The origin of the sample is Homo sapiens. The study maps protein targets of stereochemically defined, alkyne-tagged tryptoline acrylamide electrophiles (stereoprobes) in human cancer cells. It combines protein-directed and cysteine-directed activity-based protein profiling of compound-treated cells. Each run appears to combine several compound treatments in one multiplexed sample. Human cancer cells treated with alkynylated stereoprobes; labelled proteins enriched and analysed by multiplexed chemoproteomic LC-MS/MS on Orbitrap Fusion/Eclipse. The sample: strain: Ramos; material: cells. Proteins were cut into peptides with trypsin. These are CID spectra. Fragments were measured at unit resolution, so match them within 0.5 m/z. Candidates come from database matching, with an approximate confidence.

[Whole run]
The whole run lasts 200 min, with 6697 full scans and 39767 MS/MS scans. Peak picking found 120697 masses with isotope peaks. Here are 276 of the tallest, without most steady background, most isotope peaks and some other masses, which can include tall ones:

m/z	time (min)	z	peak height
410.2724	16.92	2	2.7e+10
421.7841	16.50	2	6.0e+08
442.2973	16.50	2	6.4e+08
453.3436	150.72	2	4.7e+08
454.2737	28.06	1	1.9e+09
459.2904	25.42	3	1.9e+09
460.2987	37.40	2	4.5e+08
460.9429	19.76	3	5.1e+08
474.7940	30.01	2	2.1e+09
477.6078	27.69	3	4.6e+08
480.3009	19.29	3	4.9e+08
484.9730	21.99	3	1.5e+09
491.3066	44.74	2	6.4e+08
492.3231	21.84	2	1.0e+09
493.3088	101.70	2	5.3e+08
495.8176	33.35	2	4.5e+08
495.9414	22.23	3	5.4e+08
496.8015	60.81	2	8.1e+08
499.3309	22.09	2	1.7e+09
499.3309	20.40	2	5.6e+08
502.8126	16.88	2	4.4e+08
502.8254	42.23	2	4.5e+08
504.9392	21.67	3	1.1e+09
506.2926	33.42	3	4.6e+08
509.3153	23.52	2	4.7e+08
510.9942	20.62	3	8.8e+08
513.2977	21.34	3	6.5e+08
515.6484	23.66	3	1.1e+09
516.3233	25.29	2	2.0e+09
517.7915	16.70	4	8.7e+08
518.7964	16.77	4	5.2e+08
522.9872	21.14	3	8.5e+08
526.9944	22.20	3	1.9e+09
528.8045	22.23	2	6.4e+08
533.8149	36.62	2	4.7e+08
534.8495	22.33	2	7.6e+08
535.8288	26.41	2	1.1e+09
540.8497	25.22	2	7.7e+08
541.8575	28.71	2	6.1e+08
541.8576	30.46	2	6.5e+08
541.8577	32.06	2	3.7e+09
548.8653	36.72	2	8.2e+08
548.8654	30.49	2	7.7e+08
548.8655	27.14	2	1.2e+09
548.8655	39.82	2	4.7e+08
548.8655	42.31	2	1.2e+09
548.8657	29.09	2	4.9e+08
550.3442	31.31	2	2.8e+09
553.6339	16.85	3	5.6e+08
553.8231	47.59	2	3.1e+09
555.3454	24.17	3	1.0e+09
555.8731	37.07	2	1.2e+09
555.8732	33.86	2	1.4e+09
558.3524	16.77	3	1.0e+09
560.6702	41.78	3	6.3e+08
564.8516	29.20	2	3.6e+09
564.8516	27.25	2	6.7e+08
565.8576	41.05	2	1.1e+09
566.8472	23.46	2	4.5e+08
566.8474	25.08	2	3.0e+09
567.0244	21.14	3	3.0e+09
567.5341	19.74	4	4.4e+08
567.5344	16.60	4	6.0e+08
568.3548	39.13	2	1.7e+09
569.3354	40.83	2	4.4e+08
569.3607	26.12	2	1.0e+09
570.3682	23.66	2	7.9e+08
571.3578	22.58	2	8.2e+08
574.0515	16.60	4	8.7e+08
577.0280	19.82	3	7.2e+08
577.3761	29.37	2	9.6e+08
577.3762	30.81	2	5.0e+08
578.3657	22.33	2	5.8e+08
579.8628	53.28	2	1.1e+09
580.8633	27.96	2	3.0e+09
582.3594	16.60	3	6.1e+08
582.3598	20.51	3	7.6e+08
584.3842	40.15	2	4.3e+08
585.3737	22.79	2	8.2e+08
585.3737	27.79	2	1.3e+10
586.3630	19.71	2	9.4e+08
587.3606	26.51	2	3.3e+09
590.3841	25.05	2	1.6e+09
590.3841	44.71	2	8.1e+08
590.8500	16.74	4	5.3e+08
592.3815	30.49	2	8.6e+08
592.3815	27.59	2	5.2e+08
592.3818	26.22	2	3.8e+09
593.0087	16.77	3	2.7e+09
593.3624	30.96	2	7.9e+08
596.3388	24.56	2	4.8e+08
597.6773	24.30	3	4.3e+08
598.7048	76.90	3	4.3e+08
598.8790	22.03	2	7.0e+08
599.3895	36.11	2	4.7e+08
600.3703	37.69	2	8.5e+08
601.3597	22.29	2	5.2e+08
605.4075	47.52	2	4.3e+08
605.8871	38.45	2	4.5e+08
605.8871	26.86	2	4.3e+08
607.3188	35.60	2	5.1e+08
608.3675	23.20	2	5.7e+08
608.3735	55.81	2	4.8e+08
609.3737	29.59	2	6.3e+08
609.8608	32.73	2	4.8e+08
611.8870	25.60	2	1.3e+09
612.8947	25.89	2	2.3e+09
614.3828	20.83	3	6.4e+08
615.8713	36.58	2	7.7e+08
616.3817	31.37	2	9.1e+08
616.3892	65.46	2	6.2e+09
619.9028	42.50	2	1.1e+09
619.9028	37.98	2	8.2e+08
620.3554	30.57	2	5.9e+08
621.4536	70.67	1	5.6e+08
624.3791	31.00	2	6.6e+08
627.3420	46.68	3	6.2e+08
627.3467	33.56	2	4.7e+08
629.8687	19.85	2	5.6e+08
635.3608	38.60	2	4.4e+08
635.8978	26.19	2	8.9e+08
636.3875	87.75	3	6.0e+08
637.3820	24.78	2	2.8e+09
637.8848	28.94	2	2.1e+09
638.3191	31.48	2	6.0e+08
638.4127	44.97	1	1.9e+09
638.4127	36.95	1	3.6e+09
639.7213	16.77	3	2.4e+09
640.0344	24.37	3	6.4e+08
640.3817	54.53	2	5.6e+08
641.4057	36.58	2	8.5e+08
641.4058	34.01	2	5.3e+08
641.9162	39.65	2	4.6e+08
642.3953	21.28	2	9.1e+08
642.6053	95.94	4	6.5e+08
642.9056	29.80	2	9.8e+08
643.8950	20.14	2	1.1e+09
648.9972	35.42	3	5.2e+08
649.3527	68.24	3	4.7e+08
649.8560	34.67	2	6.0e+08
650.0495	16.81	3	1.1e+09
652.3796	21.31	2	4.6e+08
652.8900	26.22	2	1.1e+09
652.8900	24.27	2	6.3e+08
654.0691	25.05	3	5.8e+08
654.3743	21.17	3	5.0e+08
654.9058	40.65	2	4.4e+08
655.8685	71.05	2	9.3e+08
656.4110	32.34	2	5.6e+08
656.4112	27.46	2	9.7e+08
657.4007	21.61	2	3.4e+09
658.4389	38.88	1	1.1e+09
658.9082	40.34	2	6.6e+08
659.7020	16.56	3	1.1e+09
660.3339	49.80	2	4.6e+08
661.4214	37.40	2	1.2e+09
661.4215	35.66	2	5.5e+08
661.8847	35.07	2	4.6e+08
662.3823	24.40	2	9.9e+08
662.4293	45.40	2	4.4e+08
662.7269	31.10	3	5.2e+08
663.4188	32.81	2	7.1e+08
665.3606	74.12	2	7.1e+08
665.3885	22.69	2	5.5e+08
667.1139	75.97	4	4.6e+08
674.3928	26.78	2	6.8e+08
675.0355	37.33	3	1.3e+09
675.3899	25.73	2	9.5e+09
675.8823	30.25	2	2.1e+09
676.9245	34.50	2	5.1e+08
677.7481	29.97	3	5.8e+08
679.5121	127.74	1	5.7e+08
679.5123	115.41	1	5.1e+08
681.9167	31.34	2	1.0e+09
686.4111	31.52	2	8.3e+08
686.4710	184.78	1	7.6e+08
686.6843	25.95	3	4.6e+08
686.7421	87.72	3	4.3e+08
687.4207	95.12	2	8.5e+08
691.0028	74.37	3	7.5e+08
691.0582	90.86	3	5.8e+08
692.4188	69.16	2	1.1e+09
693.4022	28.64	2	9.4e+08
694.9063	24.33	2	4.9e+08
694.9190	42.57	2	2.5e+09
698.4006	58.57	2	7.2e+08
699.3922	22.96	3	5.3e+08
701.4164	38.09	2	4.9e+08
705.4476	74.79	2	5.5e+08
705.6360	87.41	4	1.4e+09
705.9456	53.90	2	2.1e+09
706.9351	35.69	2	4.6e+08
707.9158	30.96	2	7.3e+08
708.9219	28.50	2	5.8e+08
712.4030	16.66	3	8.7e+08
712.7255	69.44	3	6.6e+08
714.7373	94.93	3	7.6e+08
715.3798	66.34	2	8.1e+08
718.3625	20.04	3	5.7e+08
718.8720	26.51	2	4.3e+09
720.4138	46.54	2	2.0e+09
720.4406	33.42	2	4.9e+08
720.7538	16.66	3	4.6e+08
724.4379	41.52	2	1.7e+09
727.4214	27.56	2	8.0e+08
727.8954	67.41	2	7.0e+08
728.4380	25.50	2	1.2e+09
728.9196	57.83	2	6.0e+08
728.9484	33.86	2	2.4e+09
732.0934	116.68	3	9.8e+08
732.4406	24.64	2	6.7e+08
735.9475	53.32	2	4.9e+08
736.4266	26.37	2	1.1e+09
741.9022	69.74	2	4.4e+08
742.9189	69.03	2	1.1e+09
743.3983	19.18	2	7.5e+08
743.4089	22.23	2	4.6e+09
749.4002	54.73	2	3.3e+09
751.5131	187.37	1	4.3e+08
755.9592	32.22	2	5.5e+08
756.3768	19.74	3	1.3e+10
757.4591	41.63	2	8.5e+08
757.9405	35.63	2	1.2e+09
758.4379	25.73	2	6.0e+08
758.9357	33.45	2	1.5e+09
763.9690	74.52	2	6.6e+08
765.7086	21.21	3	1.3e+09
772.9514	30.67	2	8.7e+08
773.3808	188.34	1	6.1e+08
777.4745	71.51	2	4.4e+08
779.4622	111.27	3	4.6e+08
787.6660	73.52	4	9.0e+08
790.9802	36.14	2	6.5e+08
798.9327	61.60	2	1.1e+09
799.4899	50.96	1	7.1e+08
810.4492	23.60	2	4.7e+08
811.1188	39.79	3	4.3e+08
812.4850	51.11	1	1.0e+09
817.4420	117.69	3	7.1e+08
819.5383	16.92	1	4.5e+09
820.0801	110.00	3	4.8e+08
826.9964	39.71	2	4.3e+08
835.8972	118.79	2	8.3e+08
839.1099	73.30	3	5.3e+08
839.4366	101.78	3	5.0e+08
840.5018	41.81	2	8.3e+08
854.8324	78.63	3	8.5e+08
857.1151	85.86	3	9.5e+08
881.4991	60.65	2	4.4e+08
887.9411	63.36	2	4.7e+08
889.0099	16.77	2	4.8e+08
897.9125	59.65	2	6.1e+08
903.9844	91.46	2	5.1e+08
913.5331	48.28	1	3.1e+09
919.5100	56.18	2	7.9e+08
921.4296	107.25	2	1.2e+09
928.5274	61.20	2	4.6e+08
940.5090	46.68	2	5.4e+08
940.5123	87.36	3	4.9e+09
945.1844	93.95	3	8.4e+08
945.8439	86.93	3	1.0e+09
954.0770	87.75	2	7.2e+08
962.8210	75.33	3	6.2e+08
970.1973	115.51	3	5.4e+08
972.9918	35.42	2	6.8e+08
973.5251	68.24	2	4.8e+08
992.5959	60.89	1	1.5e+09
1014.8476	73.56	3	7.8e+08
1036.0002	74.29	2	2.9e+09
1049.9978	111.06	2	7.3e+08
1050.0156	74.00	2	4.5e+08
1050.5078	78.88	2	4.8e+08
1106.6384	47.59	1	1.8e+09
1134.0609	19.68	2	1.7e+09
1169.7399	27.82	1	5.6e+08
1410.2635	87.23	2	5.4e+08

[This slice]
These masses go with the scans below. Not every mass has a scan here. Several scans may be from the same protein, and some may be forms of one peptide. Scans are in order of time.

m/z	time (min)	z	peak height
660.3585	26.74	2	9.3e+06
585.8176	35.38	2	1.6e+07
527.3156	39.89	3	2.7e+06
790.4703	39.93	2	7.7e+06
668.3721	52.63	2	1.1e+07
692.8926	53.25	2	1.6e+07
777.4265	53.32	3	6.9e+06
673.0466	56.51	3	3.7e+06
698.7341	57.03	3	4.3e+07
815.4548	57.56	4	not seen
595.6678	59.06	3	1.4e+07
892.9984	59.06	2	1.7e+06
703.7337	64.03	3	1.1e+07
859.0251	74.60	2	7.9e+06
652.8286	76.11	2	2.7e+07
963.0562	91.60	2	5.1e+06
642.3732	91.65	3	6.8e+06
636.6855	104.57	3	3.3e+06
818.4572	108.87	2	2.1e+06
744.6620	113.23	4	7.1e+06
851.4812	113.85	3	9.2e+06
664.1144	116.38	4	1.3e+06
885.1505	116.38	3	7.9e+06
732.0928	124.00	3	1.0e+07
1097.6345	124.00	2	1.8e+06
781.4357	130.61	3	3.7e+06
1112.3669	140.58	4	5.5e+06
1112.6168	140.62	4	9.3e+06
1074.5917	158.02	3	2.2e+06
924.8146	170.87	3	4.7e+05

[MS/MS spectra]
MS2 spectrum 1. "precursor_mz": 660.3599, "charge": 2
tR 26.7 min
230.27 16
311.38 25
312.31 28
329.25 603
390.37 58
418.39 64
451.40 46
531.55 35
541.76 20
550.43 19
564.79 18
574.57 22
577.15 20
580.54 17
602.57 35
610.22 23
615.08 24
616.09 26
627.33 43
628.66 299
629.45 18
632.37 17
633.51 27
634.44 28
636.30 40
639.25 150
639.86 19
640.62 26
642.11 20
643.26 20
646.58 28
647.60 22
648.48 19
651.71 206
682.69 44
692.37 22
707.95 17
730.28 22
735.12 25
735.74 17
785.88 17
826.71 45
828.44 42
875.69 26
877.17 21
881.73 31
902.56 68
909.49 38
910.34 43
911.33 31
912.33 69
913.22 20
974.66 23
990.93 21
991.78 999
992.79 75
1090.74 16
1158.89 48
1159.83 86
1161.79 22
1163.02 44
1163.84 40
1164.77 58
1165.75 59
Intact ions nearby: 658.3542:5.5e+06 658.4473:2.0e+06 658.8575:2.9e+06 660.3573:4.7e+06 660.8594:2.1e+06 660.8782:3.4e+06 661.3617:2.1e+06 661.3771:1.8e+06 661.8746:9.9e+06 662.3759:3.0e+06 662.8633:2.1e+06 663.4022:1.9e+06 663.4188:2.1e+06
Proposed sequence: not identified

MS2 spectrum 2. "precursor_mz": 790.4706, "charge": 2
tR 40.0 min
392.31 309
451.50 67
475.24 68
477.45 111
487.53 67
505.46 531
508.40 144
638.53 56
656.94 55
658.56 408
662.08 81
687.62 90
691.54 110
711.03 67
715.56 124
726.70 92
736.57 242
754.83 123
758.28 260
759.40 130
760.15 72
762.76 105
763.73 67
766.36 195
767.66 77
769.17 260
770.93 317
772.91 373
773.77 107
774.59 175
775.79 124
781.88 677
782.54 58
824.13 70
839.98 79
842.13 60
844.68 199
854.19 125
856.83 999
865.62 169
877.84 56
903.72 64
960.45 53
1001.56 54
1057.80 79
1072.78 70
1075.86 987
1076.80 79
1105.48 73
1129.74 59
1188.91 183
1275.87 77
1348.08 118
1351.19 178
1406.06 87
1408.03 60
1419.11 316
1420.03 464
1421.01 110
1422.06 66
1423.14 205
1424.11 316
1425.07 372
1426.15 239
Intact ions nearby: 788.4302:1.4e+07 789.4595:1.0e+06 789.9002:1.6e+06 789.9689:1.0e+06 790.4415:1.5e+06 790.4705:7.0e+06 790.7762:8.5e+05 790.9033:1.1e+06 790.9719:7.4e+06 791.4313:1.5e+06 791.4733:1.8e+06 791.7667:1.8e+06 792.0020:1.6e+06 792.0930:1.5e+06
Proposed sequence: [TMTpro]-SLPLENNGK[TMTpro]
ID confidence: firm, 99%
Next best: none in contention
Annotated peaks: 451.50 [y1] | 508.40 [y2] | 736.57 [y4] | 865.62 [y5] | 1075.86 [y7] | 1188.91 [y8] | 392.31 [b1] | 505.46 [b2] | 715.56 [b4] | 844.68 [b5] | 1072.78 [b7] | 1129.74 [b8] | 1057.80 [y7-H2O] | 487.53 [b2-H2O] | 477.45 [a2] | 687.62 [a4] | 781.88 [prec-H2O++] | 1076.80 [y7 13C]

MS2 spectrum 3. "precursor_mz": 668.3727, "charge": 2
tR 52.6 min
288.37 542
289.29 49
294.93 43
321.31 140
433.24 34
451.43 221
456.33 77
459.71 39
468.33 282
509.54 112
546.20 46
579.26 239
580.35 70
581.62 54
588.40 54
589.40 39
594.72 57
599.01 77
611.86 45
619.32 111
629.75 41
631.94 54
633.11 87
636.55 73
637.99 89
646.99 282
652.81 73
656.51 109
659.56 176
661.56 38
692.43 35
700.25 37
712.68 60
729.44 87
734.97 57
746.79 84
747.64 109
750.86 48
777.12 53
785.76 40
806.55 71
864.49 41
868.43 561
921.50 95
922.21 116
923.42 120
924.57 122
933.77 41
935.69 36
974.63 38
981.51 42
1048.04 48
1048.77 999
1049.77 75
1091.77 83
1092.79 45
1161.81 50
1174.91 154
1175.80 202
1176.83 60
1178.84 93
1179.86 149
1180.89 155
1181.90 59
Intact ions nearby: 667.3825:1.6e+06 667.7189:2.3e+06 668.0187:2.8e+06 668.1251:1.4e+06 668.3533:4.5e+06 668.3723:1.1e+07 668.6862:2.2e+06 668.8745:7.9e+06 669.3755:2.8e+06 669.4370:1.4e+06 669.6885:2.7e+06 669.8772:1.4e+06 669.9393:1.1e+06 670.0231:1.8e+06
Proposed sequence: [TMTpro]-GSGIQWDLR
ID confidence: tentative, 45%
Next best: none in contention
Annotated peaks: 288.37 [y2] | 974.63 [y8] | 619.32 [b4] | 747.64 [b5] | 933.77 [b6] | 1048.77 [b7] | 1161.81 [b8] | 729.44 [b5-H2O] | 659.56 [prec-H2O++] | 1049.77 [b7 13C]

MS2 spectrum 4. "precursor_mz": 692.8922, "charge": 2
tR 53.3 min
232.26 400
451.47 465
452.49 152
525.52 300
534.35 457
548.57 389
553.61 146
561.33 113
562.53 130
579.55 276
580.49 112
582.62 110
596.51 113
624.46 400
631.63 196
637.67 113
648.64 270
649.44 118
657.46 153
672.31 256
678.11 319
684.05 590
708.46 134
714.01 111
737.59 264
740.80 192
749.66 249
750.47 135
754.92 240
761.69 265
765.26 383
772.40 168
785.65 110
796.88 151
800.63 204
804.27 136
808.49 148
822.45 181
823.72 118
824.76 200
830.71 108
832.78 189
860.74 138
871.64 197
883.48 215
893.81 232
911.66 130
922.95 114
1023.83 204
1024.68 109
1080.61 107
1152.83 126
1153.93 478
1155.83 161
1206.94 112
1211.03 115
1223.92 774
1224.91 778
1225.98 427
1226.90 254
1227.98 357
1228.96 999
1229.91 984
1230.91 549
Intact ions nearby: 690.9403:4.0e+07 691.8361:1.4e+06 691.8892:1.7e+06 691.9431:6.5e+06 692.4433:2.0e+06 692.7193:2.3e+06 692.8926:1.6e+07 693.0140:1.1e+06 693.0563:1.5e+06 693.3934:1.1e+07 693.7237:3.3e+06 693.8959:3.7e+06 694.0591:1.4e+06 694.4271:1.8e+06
Proposed sequence: [TMTpro]-GYVLSSIEGR
ID confidence: firm, 99%
Next best: none in contention
Annotated peaks: 232.26 [y2] | 561.33 [y5] | 648.64 [y6] | 761.69 [y7] | 860.74 [y8] | 1023.83 [y9] | 525.52 [b2] | 624.46 [b3] | 737.59 [b4] | 824.76 [b5] | 911.66 [b6] | 1153.93 [b8] | 1211.03 [b9] | 893.81 [b6-H2O] | 596.51 [a3] | 684.05 [prec-H2O++] | 649.44 [y6 13C]

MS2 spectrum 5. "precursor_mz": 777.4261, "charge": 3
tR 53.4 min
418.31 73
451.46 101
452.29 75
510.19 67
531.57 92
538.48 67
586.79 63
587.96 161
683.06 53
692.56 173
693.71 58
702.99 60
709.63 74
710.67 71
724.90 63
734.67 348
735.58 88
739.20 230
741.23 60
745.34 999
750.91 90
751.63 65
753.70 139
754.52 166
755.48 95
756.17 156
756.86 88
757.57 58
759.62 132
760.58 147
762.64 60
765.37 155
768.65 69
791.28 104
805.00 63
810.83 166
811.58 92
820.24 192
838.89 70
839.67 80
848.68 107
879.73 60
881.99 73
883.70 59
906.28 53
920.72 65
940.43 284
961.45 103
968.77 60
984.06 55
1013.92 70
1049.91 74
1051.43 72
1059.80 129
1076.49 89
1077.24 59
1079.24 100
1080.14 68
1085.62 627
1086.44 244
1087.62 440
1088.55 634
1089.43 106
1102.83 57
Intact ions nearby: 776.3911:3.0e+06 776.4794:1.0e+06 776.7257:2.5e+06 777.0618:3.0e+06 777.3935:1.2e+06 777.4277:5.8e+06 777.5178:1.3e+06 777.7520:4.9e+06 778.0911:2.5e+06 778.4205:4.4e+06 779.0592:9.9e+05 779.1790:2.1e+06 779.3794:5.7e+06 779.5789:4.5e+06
Proposed sequence: [TMTpro]-SQGDNNVSLVEEFRK[TMTpro]
ID confidence: firm, 99%
Next best: none in contention
Annotated peaks: 451.46 [y1] | 754.52 [y3] | 883.70 [y4] | 820.24 [y11++] | 906.28 [y13++] | 692.56 [b4] | 920.72 [b6] | 940.43 [b14++] | 1088.55 [b8-H2O] | 693.71 [b4 13C] | 755.48 [y3 13C] | 1089.43 [b8-H2O 13C]

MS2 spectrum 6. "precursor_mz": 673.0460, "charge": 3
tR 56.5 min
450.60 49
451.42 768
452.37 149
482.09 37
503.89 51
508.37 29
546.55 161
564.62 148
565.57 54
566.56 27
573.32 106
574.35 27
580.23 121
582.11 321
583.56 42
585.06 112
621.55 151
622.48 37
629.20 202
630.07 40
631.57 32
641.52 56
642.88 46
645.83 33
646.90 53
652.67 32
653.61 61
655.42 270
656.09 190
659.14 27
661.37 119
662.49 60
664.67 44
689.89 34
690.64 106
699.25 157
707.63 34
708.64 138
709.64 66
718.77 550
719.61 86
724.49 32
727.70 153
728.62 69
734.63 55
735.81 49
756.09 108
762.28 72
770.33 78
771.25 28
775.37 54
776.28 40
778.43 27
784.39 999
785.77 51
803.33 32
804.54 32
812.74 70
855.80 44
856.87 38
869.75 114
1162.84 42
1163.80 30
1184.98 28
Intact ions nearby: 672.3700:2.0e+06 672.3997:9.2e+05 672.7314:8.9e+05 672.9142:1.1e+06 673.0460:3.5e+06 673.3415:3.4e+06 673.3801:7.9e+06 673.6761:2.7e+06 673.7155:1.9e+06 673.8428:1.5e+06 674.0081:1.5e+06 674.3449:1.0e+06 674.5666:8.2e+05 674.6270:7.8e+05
Proposed sequence: [TMTpro]-SQTINNEAFSGIK[TMTpro]
ID confidence: firm, 99%
Next best: none in contention
Annotated peaks: 451.42 [y1] | 564.62 [y2] | 708.64 [y4] | 855.80 [y5] | 734.63 [b4] | 1162.84 [b8] | 582.11 [b8++] | 655.42 [b9++] | 727.70 [b11++] | 784.39 [b12++] | 718.77 [b11-H2O++] | 546.55 [b7++ or y2-H2O] | 621.55 [y3 or b3] | 699.25 [y10++ or b10++] | 452.37 [y1 13C] | 565.57 [y2 13C] | 709.64 [y4 13C] | 1163.80 [b8 13C]

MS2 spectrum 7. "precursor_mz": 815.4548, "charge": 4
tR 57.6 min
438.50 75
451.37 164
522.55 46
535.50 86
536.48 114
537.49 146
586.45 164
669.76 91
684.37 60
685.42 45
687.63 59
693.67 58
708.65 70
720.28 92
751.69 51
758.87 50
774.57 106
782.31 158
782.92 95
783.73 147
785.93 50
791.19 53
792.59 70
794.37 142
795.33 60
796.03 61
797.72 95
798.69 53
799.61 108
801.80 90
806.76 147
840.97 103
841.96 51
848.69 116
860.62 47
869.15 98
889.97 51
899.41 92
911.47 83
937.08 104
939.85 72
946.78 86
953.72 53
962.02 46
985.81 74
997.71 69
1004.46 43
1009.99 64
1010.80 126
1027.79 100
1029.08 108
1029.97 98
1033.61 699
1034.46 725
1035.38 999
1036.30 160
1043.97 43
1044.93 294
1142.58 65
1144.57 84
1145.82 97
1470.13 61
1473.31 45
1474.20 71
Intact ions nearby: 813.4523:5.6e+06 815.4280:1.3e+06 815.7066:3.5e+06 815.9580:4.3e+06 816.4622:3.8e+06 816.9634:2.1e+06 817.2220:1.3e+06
Proposed sequence: [TMTpro]-SSMEK[TMTpro]PVAQEPERIEFGGNIK[TMTpro]
ID confidence: firm, 99%
Next best: none in contention
Annotated peaks: 451.37 [y1] | 792.59 [y5] | 782.31 [y11++] | 911.47 [y13++] | 946.78 [y14++] | 1044.93 [y16++] | 840.97 [y17+++] | 586.45 [b5++] | 684.37 [b7++] | 720.28 [b8++] | 848.69 [b10++] | 899.41 [b19+++] | 937.08 [b20+++] | 774.57 [y5-H2O or b15+++]

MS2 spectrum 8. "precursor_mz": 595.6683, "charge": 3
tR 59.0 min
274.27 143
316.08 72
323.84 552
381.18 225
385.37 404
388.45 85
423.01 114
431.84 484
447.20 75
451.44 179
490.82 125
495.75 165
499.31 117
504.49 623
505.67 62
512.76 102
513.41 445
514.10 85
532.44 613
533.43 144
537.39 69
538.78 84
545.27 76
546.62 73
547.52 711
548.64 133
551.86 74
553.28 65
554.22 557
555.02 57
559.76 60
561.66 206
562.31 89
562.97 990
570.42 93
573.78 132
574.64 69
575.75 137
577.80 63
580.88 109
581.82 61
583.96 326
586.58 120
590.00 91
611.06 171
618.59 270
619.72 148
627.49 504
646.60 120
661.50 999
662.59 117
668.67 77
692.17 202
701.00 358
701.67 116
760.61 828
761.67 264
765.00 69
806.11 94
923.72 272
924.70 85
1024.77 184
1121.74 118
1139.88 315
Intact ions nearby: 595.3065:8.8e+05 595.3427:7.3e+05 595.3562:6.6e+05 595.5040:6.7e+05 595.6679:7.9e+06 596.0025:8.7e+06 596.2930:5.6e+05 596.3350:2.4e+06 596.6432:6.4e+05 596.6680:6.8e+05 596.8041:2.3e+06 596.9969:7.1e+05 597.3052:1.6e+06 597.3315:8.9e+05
Proposed sequence: NK[TMTpro]VDTYVEFPLR
ID confidence: firm, 99%
Next best: none in contention
Annotated peaks: 385.37 [y3] | 532.44 [y4] | 661.50 [y5] | 760.61 [y6] | 923.72 [y7] | 1024.77 [y8] | 1139.88 [y9] | 570.42 [y9++] | 547.52 [b2] | 274.27 [b2++] | 646.60 [b3] | 323.84 [b3++] | 431.84 [b5++] | 562.97 [b7++] | 627.49 [b8++] | 701.00 [b9++] | 806.11 [b11++] | 1121.74 [y9-H2O] | 611.06 [y10-H2O++] | 692.17 [b9-H2O++] | 618.59 [a3 or b8-H2O++] | 590.00 [prec-H2O+++] | 533.43 [y4 13C] | 548.64 [b2 13C] | 662.59 [y5 13C] | 924.70 [y7 13C]

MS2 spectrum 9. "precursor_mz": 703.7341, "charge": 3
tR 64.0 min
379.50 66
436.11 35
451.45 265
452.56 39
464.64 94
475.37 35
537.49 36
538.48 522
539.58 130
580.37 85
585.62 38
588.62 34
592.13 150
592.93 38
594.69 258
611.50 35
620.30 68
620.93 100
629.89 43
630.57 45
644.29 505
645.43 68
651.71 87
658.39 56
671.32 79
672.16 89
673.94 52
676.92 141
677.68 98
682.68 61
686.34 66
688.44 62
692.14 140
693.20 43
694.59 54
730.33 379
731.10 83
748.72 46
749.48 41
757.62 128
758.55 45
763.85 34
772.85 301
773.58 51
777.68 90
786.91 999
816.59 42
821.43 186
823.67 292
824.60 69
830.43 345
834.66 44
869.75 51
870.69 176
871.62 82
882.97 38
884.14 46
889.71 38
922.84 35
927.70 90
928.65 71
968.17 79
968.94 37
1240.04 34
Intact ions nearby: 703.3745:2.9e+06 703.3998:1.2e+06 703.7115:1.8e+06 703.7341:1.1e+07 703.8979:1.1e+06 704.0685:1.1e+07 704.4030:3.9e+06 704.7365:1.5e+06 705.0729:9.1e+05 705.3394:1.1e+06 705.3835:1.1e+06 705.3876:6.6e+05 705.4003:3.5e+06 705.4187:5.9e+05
Proposed sequence: [TMTpro]-EHSVLGPYVDGLSK[TMTpro]
ID confidence: firm, 99%
Next best: none in contention
Annotated peaks: 451.45 [y1] | 538.48 [y2] | 651.71 [y3] | 823.67 [y5] | 922.84 [y6] | 592.13 [y8++] | 676.92 [y10++] | 757.62 [b4] | 379.50 [b4++] | 870.69 [b5] | 927.70 [b6] | 464.64 [b6++] | 594.69 [b8++] | 644.29 [b9++] | 730.33 [b11++] | 786.91 [b12++] | 830.43 [b13++] | 777.68 [b12-H2O++] | 630.57 [a3] | 452.56 [y1 13C] | 539.58 [y2 13C] | 758.55 [b4 13C] | 824.60 [y5 13C] | 871.62 [b5 13C]

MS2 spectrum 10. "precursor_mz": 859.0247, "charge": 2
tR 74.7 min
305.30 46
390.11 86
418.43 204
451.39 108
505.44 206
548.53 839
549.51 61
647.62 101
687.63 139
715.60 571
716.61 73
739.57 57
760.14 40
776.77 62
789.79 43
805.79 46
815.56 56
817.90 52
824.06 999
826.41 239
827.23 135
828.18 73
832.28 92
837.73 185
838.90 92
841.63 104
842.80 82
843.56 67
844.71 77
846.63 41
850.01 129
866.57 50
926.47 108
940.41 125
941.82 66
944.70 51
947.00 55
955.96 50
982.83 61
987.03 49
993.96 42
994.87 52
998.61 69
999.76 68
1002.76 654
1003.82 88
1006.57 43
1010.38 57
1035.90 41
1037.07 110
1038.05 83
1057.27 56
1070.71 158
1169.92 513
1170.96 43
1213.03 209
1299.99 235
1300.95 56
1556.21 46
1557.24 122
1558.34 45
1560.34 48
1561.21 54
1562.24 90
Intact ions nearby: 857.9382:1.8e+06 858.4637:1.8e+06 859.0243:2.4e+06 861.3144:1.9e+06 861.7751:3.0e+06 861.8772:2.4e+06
Proposed sequence: [TMTpro]-LSPIPEEVPK[TMTpro]
ID confidence: firm, 99%
Next best: none in contention
Annotated peaks: 451.39 [y1] | 548.53 [y2] | 647.62 [y3] | 776.77 [y4] | 1002.76 [y6] | 1213.03 [y8] | 1299.99 [y9] | 418.43 [b1] | 505.44 [b2] | 715.60 [b4] | 941.82 [b6] | 1070.71 [b7] | 1169.92 [b8] | 687.63 [a4] | 850.01 [prec-H2O++] | 549.51 [y2 13C] | 716.61 [b4 13C] | 1003.82 [y6 13C] | 1170.96 [b8 13C] | 1300.95 [y9 13C]

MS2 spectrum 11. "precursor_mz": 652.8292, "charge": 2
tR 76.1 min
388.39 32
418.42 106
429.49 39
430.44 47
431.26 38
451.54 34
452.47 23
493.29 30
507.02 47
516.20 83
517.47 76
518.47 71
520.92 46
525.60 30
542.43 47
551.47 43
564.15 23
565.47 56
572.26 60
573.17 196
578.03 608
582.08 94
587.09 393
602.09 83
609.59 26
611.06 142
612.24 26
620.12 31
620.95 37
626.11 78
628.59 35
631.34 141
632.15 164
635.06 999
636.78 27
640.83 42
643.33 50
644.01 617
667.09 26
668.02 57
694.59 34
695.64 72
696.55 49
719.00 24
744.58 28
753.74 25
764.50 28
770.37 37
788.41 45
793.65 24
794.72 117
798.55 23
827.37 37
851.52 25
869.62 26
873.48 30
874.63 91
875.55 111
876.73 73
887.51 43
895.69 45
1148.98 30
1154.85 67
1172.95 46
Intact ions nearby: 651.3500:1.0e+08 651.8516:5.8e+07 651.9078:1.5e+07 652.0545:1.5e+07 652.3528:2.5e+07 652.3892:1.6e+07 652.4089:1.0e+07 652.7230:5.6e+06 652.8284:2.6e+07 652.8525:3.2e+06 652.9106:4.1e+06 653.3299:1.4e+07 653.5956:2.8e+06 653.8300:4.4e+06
Proposed sequence: [TMTpro]-IC[Carbamidomethyl]WHDNR
ID confidence: speculative, 30%
Next best: none in contention
Annotated peaks: 887.51 [y6] | 418.42 [b1] | 578.03 [b2] | 764.50 [b3] | 644.01 [prec-H2O++]

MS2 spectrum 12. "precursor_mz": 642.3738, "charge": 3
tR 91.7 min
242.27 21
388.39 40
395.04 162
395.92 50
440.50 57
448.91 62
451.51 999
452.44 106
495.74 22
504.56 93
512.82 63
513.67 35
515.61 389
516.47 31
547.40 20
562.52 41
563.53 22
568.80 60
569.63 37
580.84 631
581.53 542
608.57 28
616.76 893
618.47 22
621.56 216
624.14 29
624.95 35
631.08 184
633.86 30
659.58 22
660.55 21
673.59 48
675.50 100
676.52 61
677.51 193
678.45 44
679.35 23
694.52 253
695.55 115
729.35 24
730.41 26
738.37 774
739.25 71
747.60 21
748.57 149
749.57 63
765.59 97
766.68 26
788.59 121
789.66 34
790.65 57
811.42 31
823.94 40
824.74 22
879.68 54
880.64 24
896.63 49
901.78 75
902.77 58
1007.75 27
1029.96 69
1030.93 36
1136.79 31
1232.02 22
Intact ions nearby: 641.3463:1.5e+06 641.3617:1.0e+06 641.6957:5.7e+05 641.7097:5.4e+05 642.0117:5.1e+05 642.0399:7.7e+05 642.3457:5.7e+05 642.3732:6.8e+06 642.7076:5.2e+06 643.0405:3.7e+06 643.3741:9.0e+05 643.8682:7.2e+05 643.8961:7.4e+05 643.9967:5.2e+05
Proposed sequence: [TMTpro]-EIQLLQMANEK[TMTpro]
ID confidence: firm, 99%
Next best: none in contention
Annotated peaks: 451.51 [y1] | 694.52 [y3] | 765.59 [y4] | 896.63 [y5] | 448.91 [y5++] | 512.82 [y6++] | 547.40 [b2] | 675.50 [b3] | 788.59 [b4] | 395.04 [b4++] | 901.78 [b5] | 515.61 [b6++] | 580.84 [b7++] | 616.76 [b8++] | 673.59 [b9++] | 738.37 [b10++] | 562.52 [y2-H2O] | 677.51 [y3-NH3] | 747.60 [y4-H2O] | 748.57 [y4-NH3] | 452.44 [y1 13C] | 678.45 [y3-NH3 13C] | 695.55 [y3 13C] | 749.57 [y4-NH3 13C] | 766.68 [y4 13C] | 789.66 [b4 13C]

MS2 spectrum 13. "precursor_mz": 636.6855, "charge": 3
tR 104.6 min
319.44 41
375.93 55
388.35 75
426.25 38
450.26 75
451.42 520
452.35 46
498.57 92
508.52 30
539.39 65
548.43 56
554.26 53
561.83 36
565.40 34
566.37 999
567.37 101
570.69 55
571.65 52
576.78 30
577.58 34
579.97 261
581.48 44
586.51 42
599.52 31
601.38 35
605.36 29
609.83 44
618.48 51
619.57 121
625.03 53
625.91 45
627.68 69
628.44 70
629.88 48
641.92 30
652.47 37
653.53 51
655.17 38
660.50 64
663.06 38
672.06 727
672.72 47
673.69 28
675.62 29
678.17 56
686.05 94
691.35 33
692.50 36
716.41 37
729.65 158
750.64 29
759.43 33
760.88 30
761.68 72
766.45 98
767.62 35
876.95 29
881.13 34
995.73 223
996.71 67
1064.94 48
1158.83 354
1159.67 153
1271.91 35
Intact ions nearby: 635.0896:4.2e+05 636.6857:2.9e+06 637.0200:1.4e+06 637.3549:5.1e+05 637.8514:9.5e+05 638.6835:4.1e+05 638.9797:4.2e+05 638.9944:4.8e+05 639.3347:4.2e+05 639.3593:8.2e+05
Proposed sequence: SPAGLQVLNDYLADK[TMTpro]
ID confidence: firm, 99%
Next best: none in contention
Annotated peaks: 451.42 [y1] | 566.37 [y2] | 750.64 [y4] | 628.44 [y8++] | 678.17 [y9++] | 426.25 [b5] | 554.26 [b6] | 653.53 [b7] | 766.45 [b8] | 995.73 [b10] | 498.57 [b10++] | 1158.83 [b11] | 579.97 [b11++] | 1271.91 [b12] | 672.06 [b13++] | 729.65 [b14++] | 548.43 [y2-H2O] | 619.57 [y8-H2O++ or y3-H2O] | 452.35 [y1 13C] | 567.37 [y2 13C] | 767.62 [b8 13C] | 996.71 [b10 13C] | 1159.67 [b11 13C]

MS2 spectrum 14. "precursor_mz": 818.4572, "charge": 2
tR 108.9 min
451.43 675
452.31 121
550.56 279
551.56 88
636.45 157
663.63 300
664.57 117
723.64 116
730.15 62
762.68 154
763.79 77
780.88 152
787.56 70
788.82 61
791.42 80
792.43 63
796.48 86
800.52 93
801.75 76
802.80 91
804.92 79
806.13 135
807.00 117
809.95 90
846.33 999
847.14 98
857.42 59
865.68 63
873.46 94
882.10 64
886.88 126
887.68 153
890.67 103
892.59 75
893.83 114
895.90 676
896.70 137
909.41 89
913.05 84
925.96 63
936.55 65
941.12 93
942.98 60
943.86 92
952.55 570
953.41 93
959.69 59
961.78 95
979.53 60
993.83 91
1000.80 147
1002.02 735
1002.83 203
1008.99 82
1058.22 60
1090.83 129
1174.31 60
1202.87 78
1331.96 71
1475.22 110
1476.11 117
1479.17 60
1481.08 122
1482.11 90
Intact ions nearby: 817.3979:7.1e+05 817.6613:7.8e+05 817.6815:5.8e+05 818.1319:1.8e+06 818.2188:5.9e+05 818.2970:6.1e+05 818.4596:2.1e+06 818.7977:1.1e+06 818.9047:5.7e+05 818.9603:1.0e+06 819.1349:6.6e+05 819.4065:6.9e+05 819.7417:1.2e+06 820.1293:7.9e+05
Proposed sequence: [TMTpro]-ESDLC[Carbamidomethyl]VLNLIR
ID confidence: good, 90%
Next best: none in contention
Annotated peaks: 887.68 [y7] | 1000.80 [y8] | 1202.87 [y10] | 636.45 [b3] | 909.41 [b5] | 1331.96 [b9-NH3]

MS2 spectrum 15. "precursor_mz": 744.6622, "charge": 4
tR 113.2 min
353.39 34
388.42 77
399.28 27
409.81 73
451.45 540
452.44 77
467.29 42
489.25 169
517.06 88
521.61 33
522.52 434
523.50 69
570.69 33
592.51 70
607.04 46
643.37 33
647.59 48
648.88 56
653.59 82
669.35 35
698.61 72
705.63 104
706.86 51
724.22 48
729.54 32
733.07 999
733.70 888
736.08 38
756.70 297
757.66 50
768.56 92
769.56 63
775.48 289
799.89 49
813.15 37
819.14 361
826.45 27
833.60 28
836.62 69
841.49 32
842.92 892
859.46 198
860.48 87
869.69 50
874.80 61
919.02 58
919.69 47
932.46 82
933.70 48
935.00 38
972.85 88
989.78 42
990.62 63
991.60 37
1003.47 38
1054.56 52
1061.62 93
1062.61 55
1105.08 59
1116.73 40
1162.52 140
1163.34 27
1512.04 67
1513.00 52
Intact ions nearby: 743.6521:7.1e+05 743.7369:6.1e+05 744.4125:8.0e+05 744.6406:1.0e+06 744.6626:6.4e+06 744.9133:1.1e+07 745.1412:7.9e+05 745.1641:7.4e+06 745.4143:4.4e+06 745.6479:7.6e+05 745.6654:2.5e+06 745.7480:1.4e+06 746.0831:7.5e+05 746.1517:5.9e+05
Proposed sequence: [TMTpro]-SSILLDVK[TMTpro]PWDDETDMAK[TMTpro]
ID confidence: firm, 99%
Next best: none in contention
Annotated peaks: 451.45 [y1] | 522.52 [y2] | 653.59 [y3] | 768.56 [y4] | 869.69 [y5] | 756.70 [y10++] | 972.85 [y11++] | 592.51 [b3] | 705.63 [b4] | 517.06 [b7++] | 733.07 [b8++] | 874.80 [b10++] | 932.46 [b11++] | 989.78 [b12++] | 1162.52 [b15++] | 452.44 [y1 13C] | 523.50 [y2 13C]

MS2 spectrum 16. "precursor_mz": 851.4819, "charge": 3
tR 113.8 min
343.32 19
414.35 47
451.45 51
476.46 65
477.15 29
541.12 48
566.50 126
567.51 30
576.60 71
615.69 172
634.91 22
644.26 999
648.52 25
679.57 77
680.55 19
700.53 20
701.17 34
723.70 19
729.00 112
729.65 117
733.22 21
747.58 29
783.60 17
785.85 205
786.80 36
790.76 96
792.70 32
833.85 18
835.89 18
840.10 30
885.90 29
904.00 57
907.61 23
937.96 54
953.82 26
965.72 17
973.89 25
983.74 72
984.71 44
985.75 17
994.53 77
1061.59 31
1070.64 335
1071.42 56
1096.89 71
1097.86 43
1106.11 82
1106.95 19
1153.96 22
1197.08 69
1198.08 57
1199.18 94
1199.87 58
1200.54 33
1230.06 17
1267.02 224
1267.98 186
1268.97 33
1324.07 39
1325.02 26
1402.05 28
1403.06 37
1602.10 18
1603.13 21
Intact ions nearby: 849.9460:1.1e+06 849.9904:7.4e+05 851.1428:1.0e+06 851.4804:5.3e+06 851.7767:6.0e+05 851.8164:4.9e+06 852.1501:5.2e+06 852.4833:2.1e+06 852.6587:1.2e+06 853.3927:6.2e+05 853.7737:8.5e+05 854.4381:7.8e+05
Proposed sequence: [TMTpro]-K[TMTpro]VDEAPSEDLLVAMALSR
ID confidence: good, 90%
Next best: none in contention
Annotated peaks: 648.52 [y6] | 747.58 [y7] | 476.46 [b3++] | 790.76 [b9++] | 1070.64 [y10-H2O] | 644.26 [y12-H2O++ or y12-NH3++]

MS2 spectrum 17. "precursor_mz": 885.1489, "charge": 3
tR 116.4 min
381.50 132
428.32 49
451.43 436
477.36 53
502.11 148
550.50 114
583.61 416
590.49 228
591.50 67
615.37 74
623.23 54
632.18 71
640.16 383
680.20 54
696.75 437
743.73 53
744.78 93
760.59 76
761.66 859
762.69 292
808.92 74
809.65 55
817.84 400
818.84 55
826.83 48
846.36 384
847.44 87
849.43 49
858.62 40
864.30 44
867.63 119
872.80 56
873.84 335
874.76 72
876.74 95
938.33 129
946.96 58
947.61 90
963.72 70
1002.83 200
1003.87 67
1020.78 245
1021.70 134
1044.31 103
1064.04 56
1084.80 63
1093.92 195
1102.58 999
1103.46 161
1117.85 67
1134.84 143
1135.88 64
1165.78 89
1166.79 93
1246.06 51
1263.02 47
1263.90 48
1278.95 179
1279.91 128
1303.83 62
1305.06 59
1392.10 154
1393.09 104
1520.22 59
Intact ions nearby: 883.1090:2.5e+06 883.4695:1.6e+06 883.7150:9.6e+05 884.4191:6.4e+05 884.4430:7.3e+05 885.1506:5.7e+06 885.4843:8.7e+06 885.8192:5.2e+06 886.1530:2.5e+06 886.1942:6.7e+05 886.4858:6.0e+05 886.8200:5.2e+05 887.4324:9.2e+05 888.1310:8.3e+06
Proposed sequence: [TMTpro]-GDIPSVEYLLQNGSDPNVK[TMTpro]
ID confidence: firm, 99%
Next best: none in contention
Annotated peaks: 451.43 [y1] | 550.50 [y2] | 761.66 [y4] | 381.50 [y4++] | 876.74 [y5] | 963.72 [y6] | 1020.78 [y7] | 1134.84 [y8] | 1263.02 [y9] | 632.18 [y9++] | 826.83 [y12++] | 477.36 [b2] | 590.49 [b3] | 873.84 [b6] | 1002.83 [b7] | 1165.78 [b8] | 583.61 [b8++] | 1278.95 [b9] | 640.16 [b9++] | 1392.10 [b10] | 696.75 [b10++] | 1520.22 [b11] | 760.59 [b11++] | 817.84 [b12++] | 846.36 [b13++] | 743.73 [y4-H2O] | 858.62 [y5-H2O] | 1117.85 [y8-NH3] | 623.23 [y9-H2O++] | 938.33 [b15-H2O++] | 502.11 [b7++ or y7-H2O++] | 744.78 [y4-NH3 or y11++] | 591.50 [b3 13C] | 762.69 [y4 13C] | 874.76 [b6 13C] | 1003.87 [b7 13C] | 1021.70 [y7 13C] | 1135.88 [y8 13C] | 1279.91 [b9 13C] | 1393.09 [b10 13C]

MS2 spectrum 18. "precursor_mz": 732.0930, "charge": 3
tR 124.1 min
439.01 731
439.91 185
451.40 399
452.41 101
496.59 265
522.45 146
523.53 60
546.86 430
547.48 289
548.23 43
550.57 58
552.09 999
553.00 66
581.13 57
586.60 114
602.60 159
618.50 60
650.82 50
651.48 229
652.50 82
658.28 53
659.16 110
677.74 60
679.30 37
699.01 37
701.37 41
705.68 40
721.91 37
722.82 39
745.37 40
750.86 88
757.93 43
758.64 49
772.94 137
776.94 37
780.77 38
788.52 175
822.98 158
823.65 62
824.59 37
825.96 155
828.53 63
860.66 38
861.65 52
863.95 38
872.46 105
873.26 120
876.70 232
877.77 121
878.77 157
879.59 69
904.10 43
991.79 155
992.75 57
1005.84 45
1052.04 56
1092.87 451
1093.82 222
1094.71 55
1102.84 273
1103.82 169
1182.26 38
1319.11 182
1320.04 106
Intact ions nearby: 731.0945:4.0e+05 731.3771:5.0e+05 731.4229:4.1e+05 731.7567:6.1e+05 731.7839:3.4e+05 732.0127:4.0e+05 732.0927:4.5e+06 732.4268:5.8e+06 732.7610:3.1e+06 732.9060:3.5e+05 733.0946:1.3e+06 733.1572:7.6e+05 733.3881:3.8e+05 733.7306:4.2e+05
Proposed sequence: [TMTpro]-ELALFLTPEPGAEAK[TMTpro]
ID confidence: firm, 99%
Next best: none in contention
Annotated peaks: 451.40 [y1] | 522.45 [y2] | 651.48 [y3] | 876.70 [y6] | 439.01 [y6++] | 1005.84 [y7] | 1102.84 [y8] | 552.09 [y8++] | 602.60 [y9++] | 659.16 [y10++] | 547.48 [b2] | 618.50 [b3] | 878.77 [b5] | 991.79 [b6] | 496.59 [b6++] | 1092.87 [b7] | 546.86 [b7++] | 1319.11 [b9] | 772.94 [b12++] | 860.66 [b5-H2O] | 586.60 [b8-H2O++] | 872.46 [y14-H2O++ or b14++] | 452.41 [y1 13C] | 523.53 [y2 13C] | 652.50 [y3 13C] | 877.77 [y6 13C] | 879.59 [b5 13C] | 992.75 [b6 13C] | 1093.82 [b7 13C] | 1103.82 [y8 13C] | 1320.04 [b9 13C]

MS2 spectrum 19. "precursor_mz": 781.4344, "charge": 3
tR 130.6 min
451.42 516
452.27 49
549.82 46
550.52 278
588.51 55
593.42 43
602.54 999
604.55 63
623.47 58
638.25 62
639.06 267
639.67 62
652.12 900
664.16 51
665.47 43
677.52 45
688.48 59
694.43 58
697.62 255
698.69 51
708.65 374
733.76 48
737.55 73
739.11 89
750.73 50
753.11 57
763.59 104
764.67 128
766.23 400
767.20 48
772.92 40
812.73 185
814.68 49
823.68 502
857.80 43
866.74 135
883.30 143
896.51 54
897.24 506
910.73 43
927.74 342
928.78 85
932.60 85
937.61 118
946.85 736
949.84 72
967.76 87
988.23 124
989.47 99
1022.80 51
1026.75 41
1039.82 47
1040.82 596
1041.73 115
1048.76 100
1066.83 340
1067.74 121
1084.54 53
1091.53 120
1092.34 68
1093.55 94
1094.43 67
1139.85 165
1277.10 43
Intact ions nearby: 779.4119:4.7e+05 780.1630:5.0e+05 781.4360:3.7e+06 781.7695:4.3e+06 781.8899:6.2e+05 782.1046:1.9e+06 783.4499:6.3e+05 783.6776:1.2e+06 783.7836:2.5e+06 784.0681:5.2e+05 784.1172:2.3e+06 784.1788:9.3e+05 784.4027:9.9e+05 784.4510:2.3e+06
Proposed sequence: [TMTpro]-GLEFDTVHVLDDFVK[TMTpro]
ID confidence: firm, 99%
Next best: none in contention
Annotated peaks: 451.42 [y1] | 550.52 [y2] | 697.62 [y3] | 812.73 [y4] | 927.74 [y5] | 1040.82 [y6] | 1139.85 [y7] | 639.06 [y8++] | 739.11 [y10++] | 604.55 [b3] | 866.74 [b5] | 967.76 [b6] | 1066.83 [b7] | 602.54 [b8++] | 652.12 [b9++] | 708.65 [b10++] | 766.23 [b11++] | 823.68 [b12++] | 897.24 [b13++] | 946.85 [b14++] | 910.73 [y5-NH3] | 1022.80 [y6-H2O] | 1048.76 [b7-H2O] | 937.61 [b14-H2O++] | 452.27 [y1 13C] | 698.69 [y3 13C] | 928.78 [y5 13C] | 1041.73 [y6 13C] | 1067.74 [b7 13C]

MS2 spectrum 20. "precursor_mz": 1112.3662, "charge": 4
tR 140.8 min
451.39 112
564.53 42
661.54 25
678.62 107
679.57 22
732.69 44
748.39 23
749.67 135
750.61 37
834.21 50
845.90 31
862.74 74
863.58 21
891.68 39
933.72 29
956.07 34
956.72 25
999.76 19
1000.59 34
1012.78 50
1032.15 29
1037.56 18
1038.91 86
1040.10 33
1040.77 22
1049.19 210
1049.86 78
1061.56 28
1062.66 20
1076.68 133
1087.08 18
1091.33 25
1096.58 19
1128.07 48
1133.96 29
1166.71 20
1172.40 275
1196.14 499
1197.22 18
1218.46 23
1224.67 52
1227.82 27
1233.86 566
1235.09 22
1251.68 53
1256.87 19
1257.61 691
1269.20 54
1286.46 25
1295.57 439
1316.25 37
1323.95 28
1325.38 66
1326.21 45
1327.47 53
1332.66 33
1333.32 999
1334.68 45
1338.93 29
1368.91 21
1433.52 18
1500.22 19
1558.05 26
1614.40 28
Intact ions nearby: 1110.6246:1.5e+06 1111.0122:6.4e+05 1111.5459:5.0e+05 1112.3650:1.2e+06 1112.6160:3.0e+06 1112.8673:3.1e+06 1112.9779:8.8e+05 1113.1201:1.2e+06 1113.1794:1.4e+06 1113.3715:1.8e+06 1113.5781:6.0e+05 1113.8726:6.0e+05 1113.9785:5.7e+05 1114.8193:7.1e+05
Proposed sequence: [TMTpro]-K[TMTpro]K[TMTpro]EPVGDDESVPENVLSFDDLTADALANLK[TMTpro]
ID confidence: firm, 99%
Next best: none in contention
Annotated peaks: 451.39 [y1] | 564.53 [y2] | 678.62 [y3] | 749.67 [y4] | 862.74 [y5] | 933.72 [y6] | 1333.32 [y22++] | 834.21 [b7++] | 891.68 [b8++] | 1049.19 [b11++] | 1325.38 [b16++] | 1368.91 [b17++] | 1038.91 [b20+++] | 1076.68 [b21+++] | 1172.40 [b24+++] | 661.54 [y3-NH3] | 732.69 [y4-NH3] | 679.57 [y3 13C] | 750.61 [y4 13C] | 863.58 [y5 13C]

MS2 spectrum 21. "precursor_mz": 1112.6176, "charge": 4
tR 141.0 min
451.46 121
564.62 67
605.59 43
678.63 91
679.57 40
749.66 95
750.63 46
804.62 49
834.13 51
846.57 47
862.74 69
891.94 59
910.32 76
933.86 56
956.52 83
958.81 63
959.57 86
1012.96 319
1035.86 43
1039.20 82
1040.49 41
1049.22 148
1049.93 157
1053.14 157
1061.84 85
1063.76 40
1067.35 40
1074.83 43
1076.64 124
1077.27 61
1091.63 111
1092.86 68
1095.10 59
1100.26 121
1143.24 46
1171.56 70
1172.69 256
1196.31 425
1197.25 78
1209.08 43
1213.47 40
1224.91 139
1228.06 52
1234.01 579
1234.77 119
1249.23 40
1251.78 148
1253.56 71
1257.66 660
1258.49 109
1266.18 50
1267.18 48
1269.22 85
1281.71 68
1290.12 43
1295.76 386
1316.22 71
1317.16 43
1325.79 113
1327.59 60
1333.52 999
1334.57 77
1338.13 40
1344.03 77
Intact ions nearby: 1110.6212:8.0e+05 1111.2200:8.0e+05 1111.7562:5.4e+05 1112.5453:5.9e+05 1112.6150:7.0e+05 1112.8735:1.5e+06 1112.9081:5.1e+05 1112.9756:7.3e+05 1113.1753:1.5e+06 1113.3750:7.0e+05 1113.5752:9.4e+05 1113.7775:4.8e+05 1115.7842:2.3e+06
Proposed sequence: [TMTpro]-K[TMTpro]K[TMTpro]EPVGDDESVPENVLSFDDLTADALANLK[TMTpro] via the M+1 peak
ID confidence: fair, 75%
Next best: none in contention
Annotated peaks: 451.46 [y1] | 564.62 [y2] | 678.63 [y3] | 749.66 [y4] | 862.74 [y5] | 933.86 [y6] | 1333.52 [y22++] | 1049.22 [b11++] | 1076.64 [b21+++] | 956.52 [y15++ or b9++] | 679.57 [y3 13C] | 750.63 [y4 13C]

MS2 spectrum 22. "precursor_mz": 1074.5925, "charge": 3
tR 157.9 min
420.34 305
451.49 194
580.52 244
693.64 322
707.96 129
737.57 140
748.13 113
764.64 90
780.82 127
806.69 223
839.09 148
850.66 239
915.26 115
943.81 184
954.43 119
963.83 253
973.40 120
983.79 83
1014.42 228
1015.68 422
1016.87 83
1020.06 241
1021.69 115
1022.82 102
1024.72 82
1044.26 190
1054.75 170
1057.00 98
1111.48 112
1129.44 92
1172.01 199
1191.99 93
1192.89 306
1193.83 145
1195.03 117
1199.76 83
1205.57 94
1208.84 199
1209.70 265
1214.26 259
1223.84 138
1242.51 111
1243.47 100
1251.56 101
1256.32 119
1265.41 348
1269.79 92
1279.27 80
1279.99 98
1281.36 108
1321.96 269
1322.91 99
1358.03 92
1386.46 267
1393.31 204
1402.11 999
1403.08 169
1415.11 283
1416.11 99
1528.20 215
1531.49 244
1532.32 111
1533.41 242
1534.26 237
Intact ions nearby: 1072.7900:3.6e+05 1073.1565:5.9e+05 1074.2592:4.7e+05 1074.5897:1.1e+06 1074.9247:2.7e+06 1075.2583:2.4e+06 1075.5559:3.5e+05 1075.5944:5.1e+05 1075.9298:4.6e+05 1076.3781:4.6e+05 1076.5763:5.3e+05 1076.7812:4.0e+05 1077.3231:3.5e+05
Proposed sequence: [TMTpro]-N[Deamidated]GFLLLNDSNTTVLGGEVEHLIEK[TMTpro]
ID confidence: good, 95%
Next best: none in contention
Annotated peaks: 451.49 [y1] | 580.52 [y2] | 693.64 [y3] | 806.69 [y4] | 943.81 [y5] | 1172.01 [y7] | 1358.03 [y9] | 1415.11 [y10] | 1528.20 [y11] | 764.64 [y11++] | 915.26 [y14++] | 1015.68 [y16++] | 1402.11 [y23++] | 420.34 [b1] | 737.57 [b4] | 850.66 [b5] | 963.83 [b6] | 1192.89 [b8] | 1279.99 [b9] | 1208.84 [b20++] | 1265.41 [b21++] | 1321.96 [b22++] | 1386.46 [b23++] | 1054.75 [y6-H2O] | 1193.83 [b8 13C] | 1416.11 [y10 13C]

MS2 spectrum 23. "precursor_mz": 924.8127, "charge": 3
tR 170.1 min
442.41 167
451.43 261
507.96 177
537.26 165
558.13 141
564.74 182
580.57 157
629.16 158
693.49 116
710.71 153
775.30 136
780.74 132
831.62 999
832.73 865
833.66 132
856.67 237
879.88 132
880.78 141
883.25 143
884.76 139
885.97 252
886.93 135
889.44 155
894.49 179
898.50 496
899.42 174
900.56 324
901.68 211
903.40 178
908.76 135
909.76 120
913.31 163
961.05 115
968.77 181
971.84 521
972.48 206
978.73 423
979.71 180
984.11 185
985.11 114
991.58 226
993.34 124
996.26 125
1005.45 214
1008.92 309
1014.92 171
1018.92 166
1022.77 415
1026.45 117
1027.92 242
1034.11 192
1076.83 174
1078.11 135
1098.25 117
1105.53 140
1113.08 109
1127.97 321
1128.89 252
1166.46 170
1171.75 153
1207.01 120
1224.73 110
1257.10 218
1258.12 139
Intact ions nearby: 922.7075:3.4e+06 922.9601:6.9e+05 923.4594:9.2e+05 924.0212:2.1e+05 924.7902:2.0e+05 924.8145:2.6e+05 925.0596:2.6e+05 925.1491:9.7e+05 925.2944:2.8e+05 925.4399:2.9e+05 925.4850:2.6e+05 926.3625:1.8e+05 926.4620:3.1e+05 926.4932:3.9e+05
Proposed sequence: [TMTpro]-ALGANGLLIEYEDMFPYEGPLR
ID confidence: good, 90%
Next best: none in contention
Annotated peaks: 442.41 [y4] | 831.62 [y7] | 978.73 [y8] | 1224.73 [y10] | 993.34 [y16++] | 1127.97 [b9] | 710.71 [b11++] | 775.30 [b12++] | 971.84 [b15++] | 1166.46 [b18++] | 979.71 [y8 13C] | 1128.89 [b9 13C]

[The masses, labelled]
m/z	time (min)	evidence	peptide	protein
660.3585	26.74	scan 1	unlabelled	-
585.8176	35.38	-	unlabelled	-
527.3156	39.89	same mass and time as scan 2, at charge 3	[TMTpro]-SLPLENNGK[TMTpro]	BARD1
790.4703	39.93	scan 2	[TMTpro]-SLPLENNGK[TMTpro]	BARD1
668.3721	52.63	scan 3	[TMTpro]-GSGIQWDLR (only a guess)	NDUFS2, if the peptide is right
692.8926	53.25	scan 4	[TMTpro]-GYVLSSIEGR	BUB3
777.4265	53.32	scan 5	[TMTpro]-SQGDNNVSLVEEFRK[TMTpro]	USP3
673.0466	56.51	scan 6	[TMTpro]-SQTINNEAFSGIK[TMTpro]	TDRD3
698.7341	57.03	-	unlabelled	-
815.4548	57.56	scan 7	[TMTpro]-SSMEK[TMTpro]PVAQEPERIEFGGNIK[TMTpro]	RSF1
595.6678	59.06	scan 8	NK[TMTpro]VDTYVEFPLR	USP3
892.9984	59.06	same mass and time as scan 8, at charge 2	NK[TMTpro]VDTYVEFPLR	USP3
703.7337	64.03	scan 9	[TMTpro]-EHSVLGPYVDGLSK[TMTpro]	KIF13B
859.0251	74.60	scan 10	[TMTpro]-LSPIPEEVPK[TMTpro]	RSF1
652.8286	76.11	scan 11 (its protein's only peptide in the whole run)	[TMTpro]-IC[Carbamidomethyl]WHDNR (only a guess)	NSMAF, if the peptide is right (rests on one peptide)
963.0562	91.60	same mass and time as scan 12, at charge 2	[TMTpro]-EIQLLQMANEK[TMTpro]	TBC1D24
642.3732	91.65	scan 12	[TMTpro]-EIQLLQMANEK[TMTpro]	TBC1D24
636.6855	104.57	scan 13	SPAGLQVLNDYLADK[TMTpro]	EEF1B2
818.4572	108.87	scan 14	[TMTpro]-ESDLC[Carbamidomethyl]VLNLIR	FBH1
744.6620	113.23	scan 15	[TMTpro]-SSILLDVK[TMTpro]PWDDETDMAK[TMTpro]	EEF1B2
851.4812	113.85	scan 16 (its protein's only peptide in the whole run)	[TMTpro]-K[TMTpro]VDEAPSEDLLVAMALSR	SLX4 (rests on one peptide)
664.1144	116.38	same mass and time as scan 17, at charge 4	[TMTpro]-GDIPSVEYLLQNGSDPNVK[TMTpro]	BARD1
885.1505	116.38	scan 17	[TMTpro]-GDIPSVEYLLQNGSDPNVK[TMTpro]	BARD1
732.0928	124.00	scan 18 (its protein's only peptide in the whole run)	[TMTpro]-ELALFLTPEPGAEAK[TMTpro]	BCAS4 (rests on one peptide)
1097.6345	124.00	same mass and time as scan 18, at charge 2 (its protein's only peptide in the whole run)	[TMTpro]-ELALFLTPEPGAEAK[TMTpro]	BCAS4 (rests on one peptide)
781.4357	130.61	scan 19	[TMTpro]-GLEFDTVHVLDDFVK[TMTpro]	FBH1
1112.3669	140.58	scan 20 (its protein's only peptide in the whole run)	[TMTpro]-K[TMTpro]K[TMTpro]EPVGDDESVPENVLSFDDLTADALANLK[TMTpro]	SARS1 (rests on one peptide)
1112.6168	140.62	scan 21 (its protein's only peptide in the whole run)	[TMTpro]-K[TMTpro]K[TMTpro]EPVGDDESVPENVLSFDDLTADALANLK[TMTpro] via the M+1 peak (uncertain)	SARS1, if the peptide is right (rests on one peptide)
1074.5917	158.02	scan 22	[TMTpro]-N[Deamidated]GFLLLNDSNTTVLGGEVEHLIEK[TMTpro]	TDRD3
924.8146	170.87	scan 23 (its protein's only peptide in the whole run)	[TMTpro]-ALGANGLLIEYEDMFPYEGPLR	HEXD (rests on one peptide)

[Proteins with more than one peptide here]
- Scans 2 and 17: 2 peptides of BRCA1-associated RING domain protein 1 (BARD1, Q99728). These scans cover residues 313-321 and 439-457 of its 777 residues.
- Scans 5 and 8: 2 peptides of Ubiquitin carboxyl-terminal hydrolase 3 (USP3, Q9Y6I4). These scans cover residues 210-224 and 422-433 of its 520 residues.
- Scans 6 and 22: 2 peptides of Tudor domain-containing protein 3 (TDRD3, Q9H7E2). These scans cover residues 44-67 and 458-470 of its 651 residues.
- Scans 7 and 10: 2 peptides of Remodeling and spacing factor 1 (RSF1, Q96T23). These scans cover residues 338-358 and 603-612 of its 1441 residues.
- Scans 13 and 15: 2 peptides of Elongation factor 1-beta (EEF1B2, P24534). These scans cover residues 8-22 and 140-157 of its 225 residues.
- Scans 14 and 19: 2 peptides of F-box DNA helicase 1 (FBH1, Q8NFZ0). These scans cover residues 285-295 and 877-891 of its 1043 residues.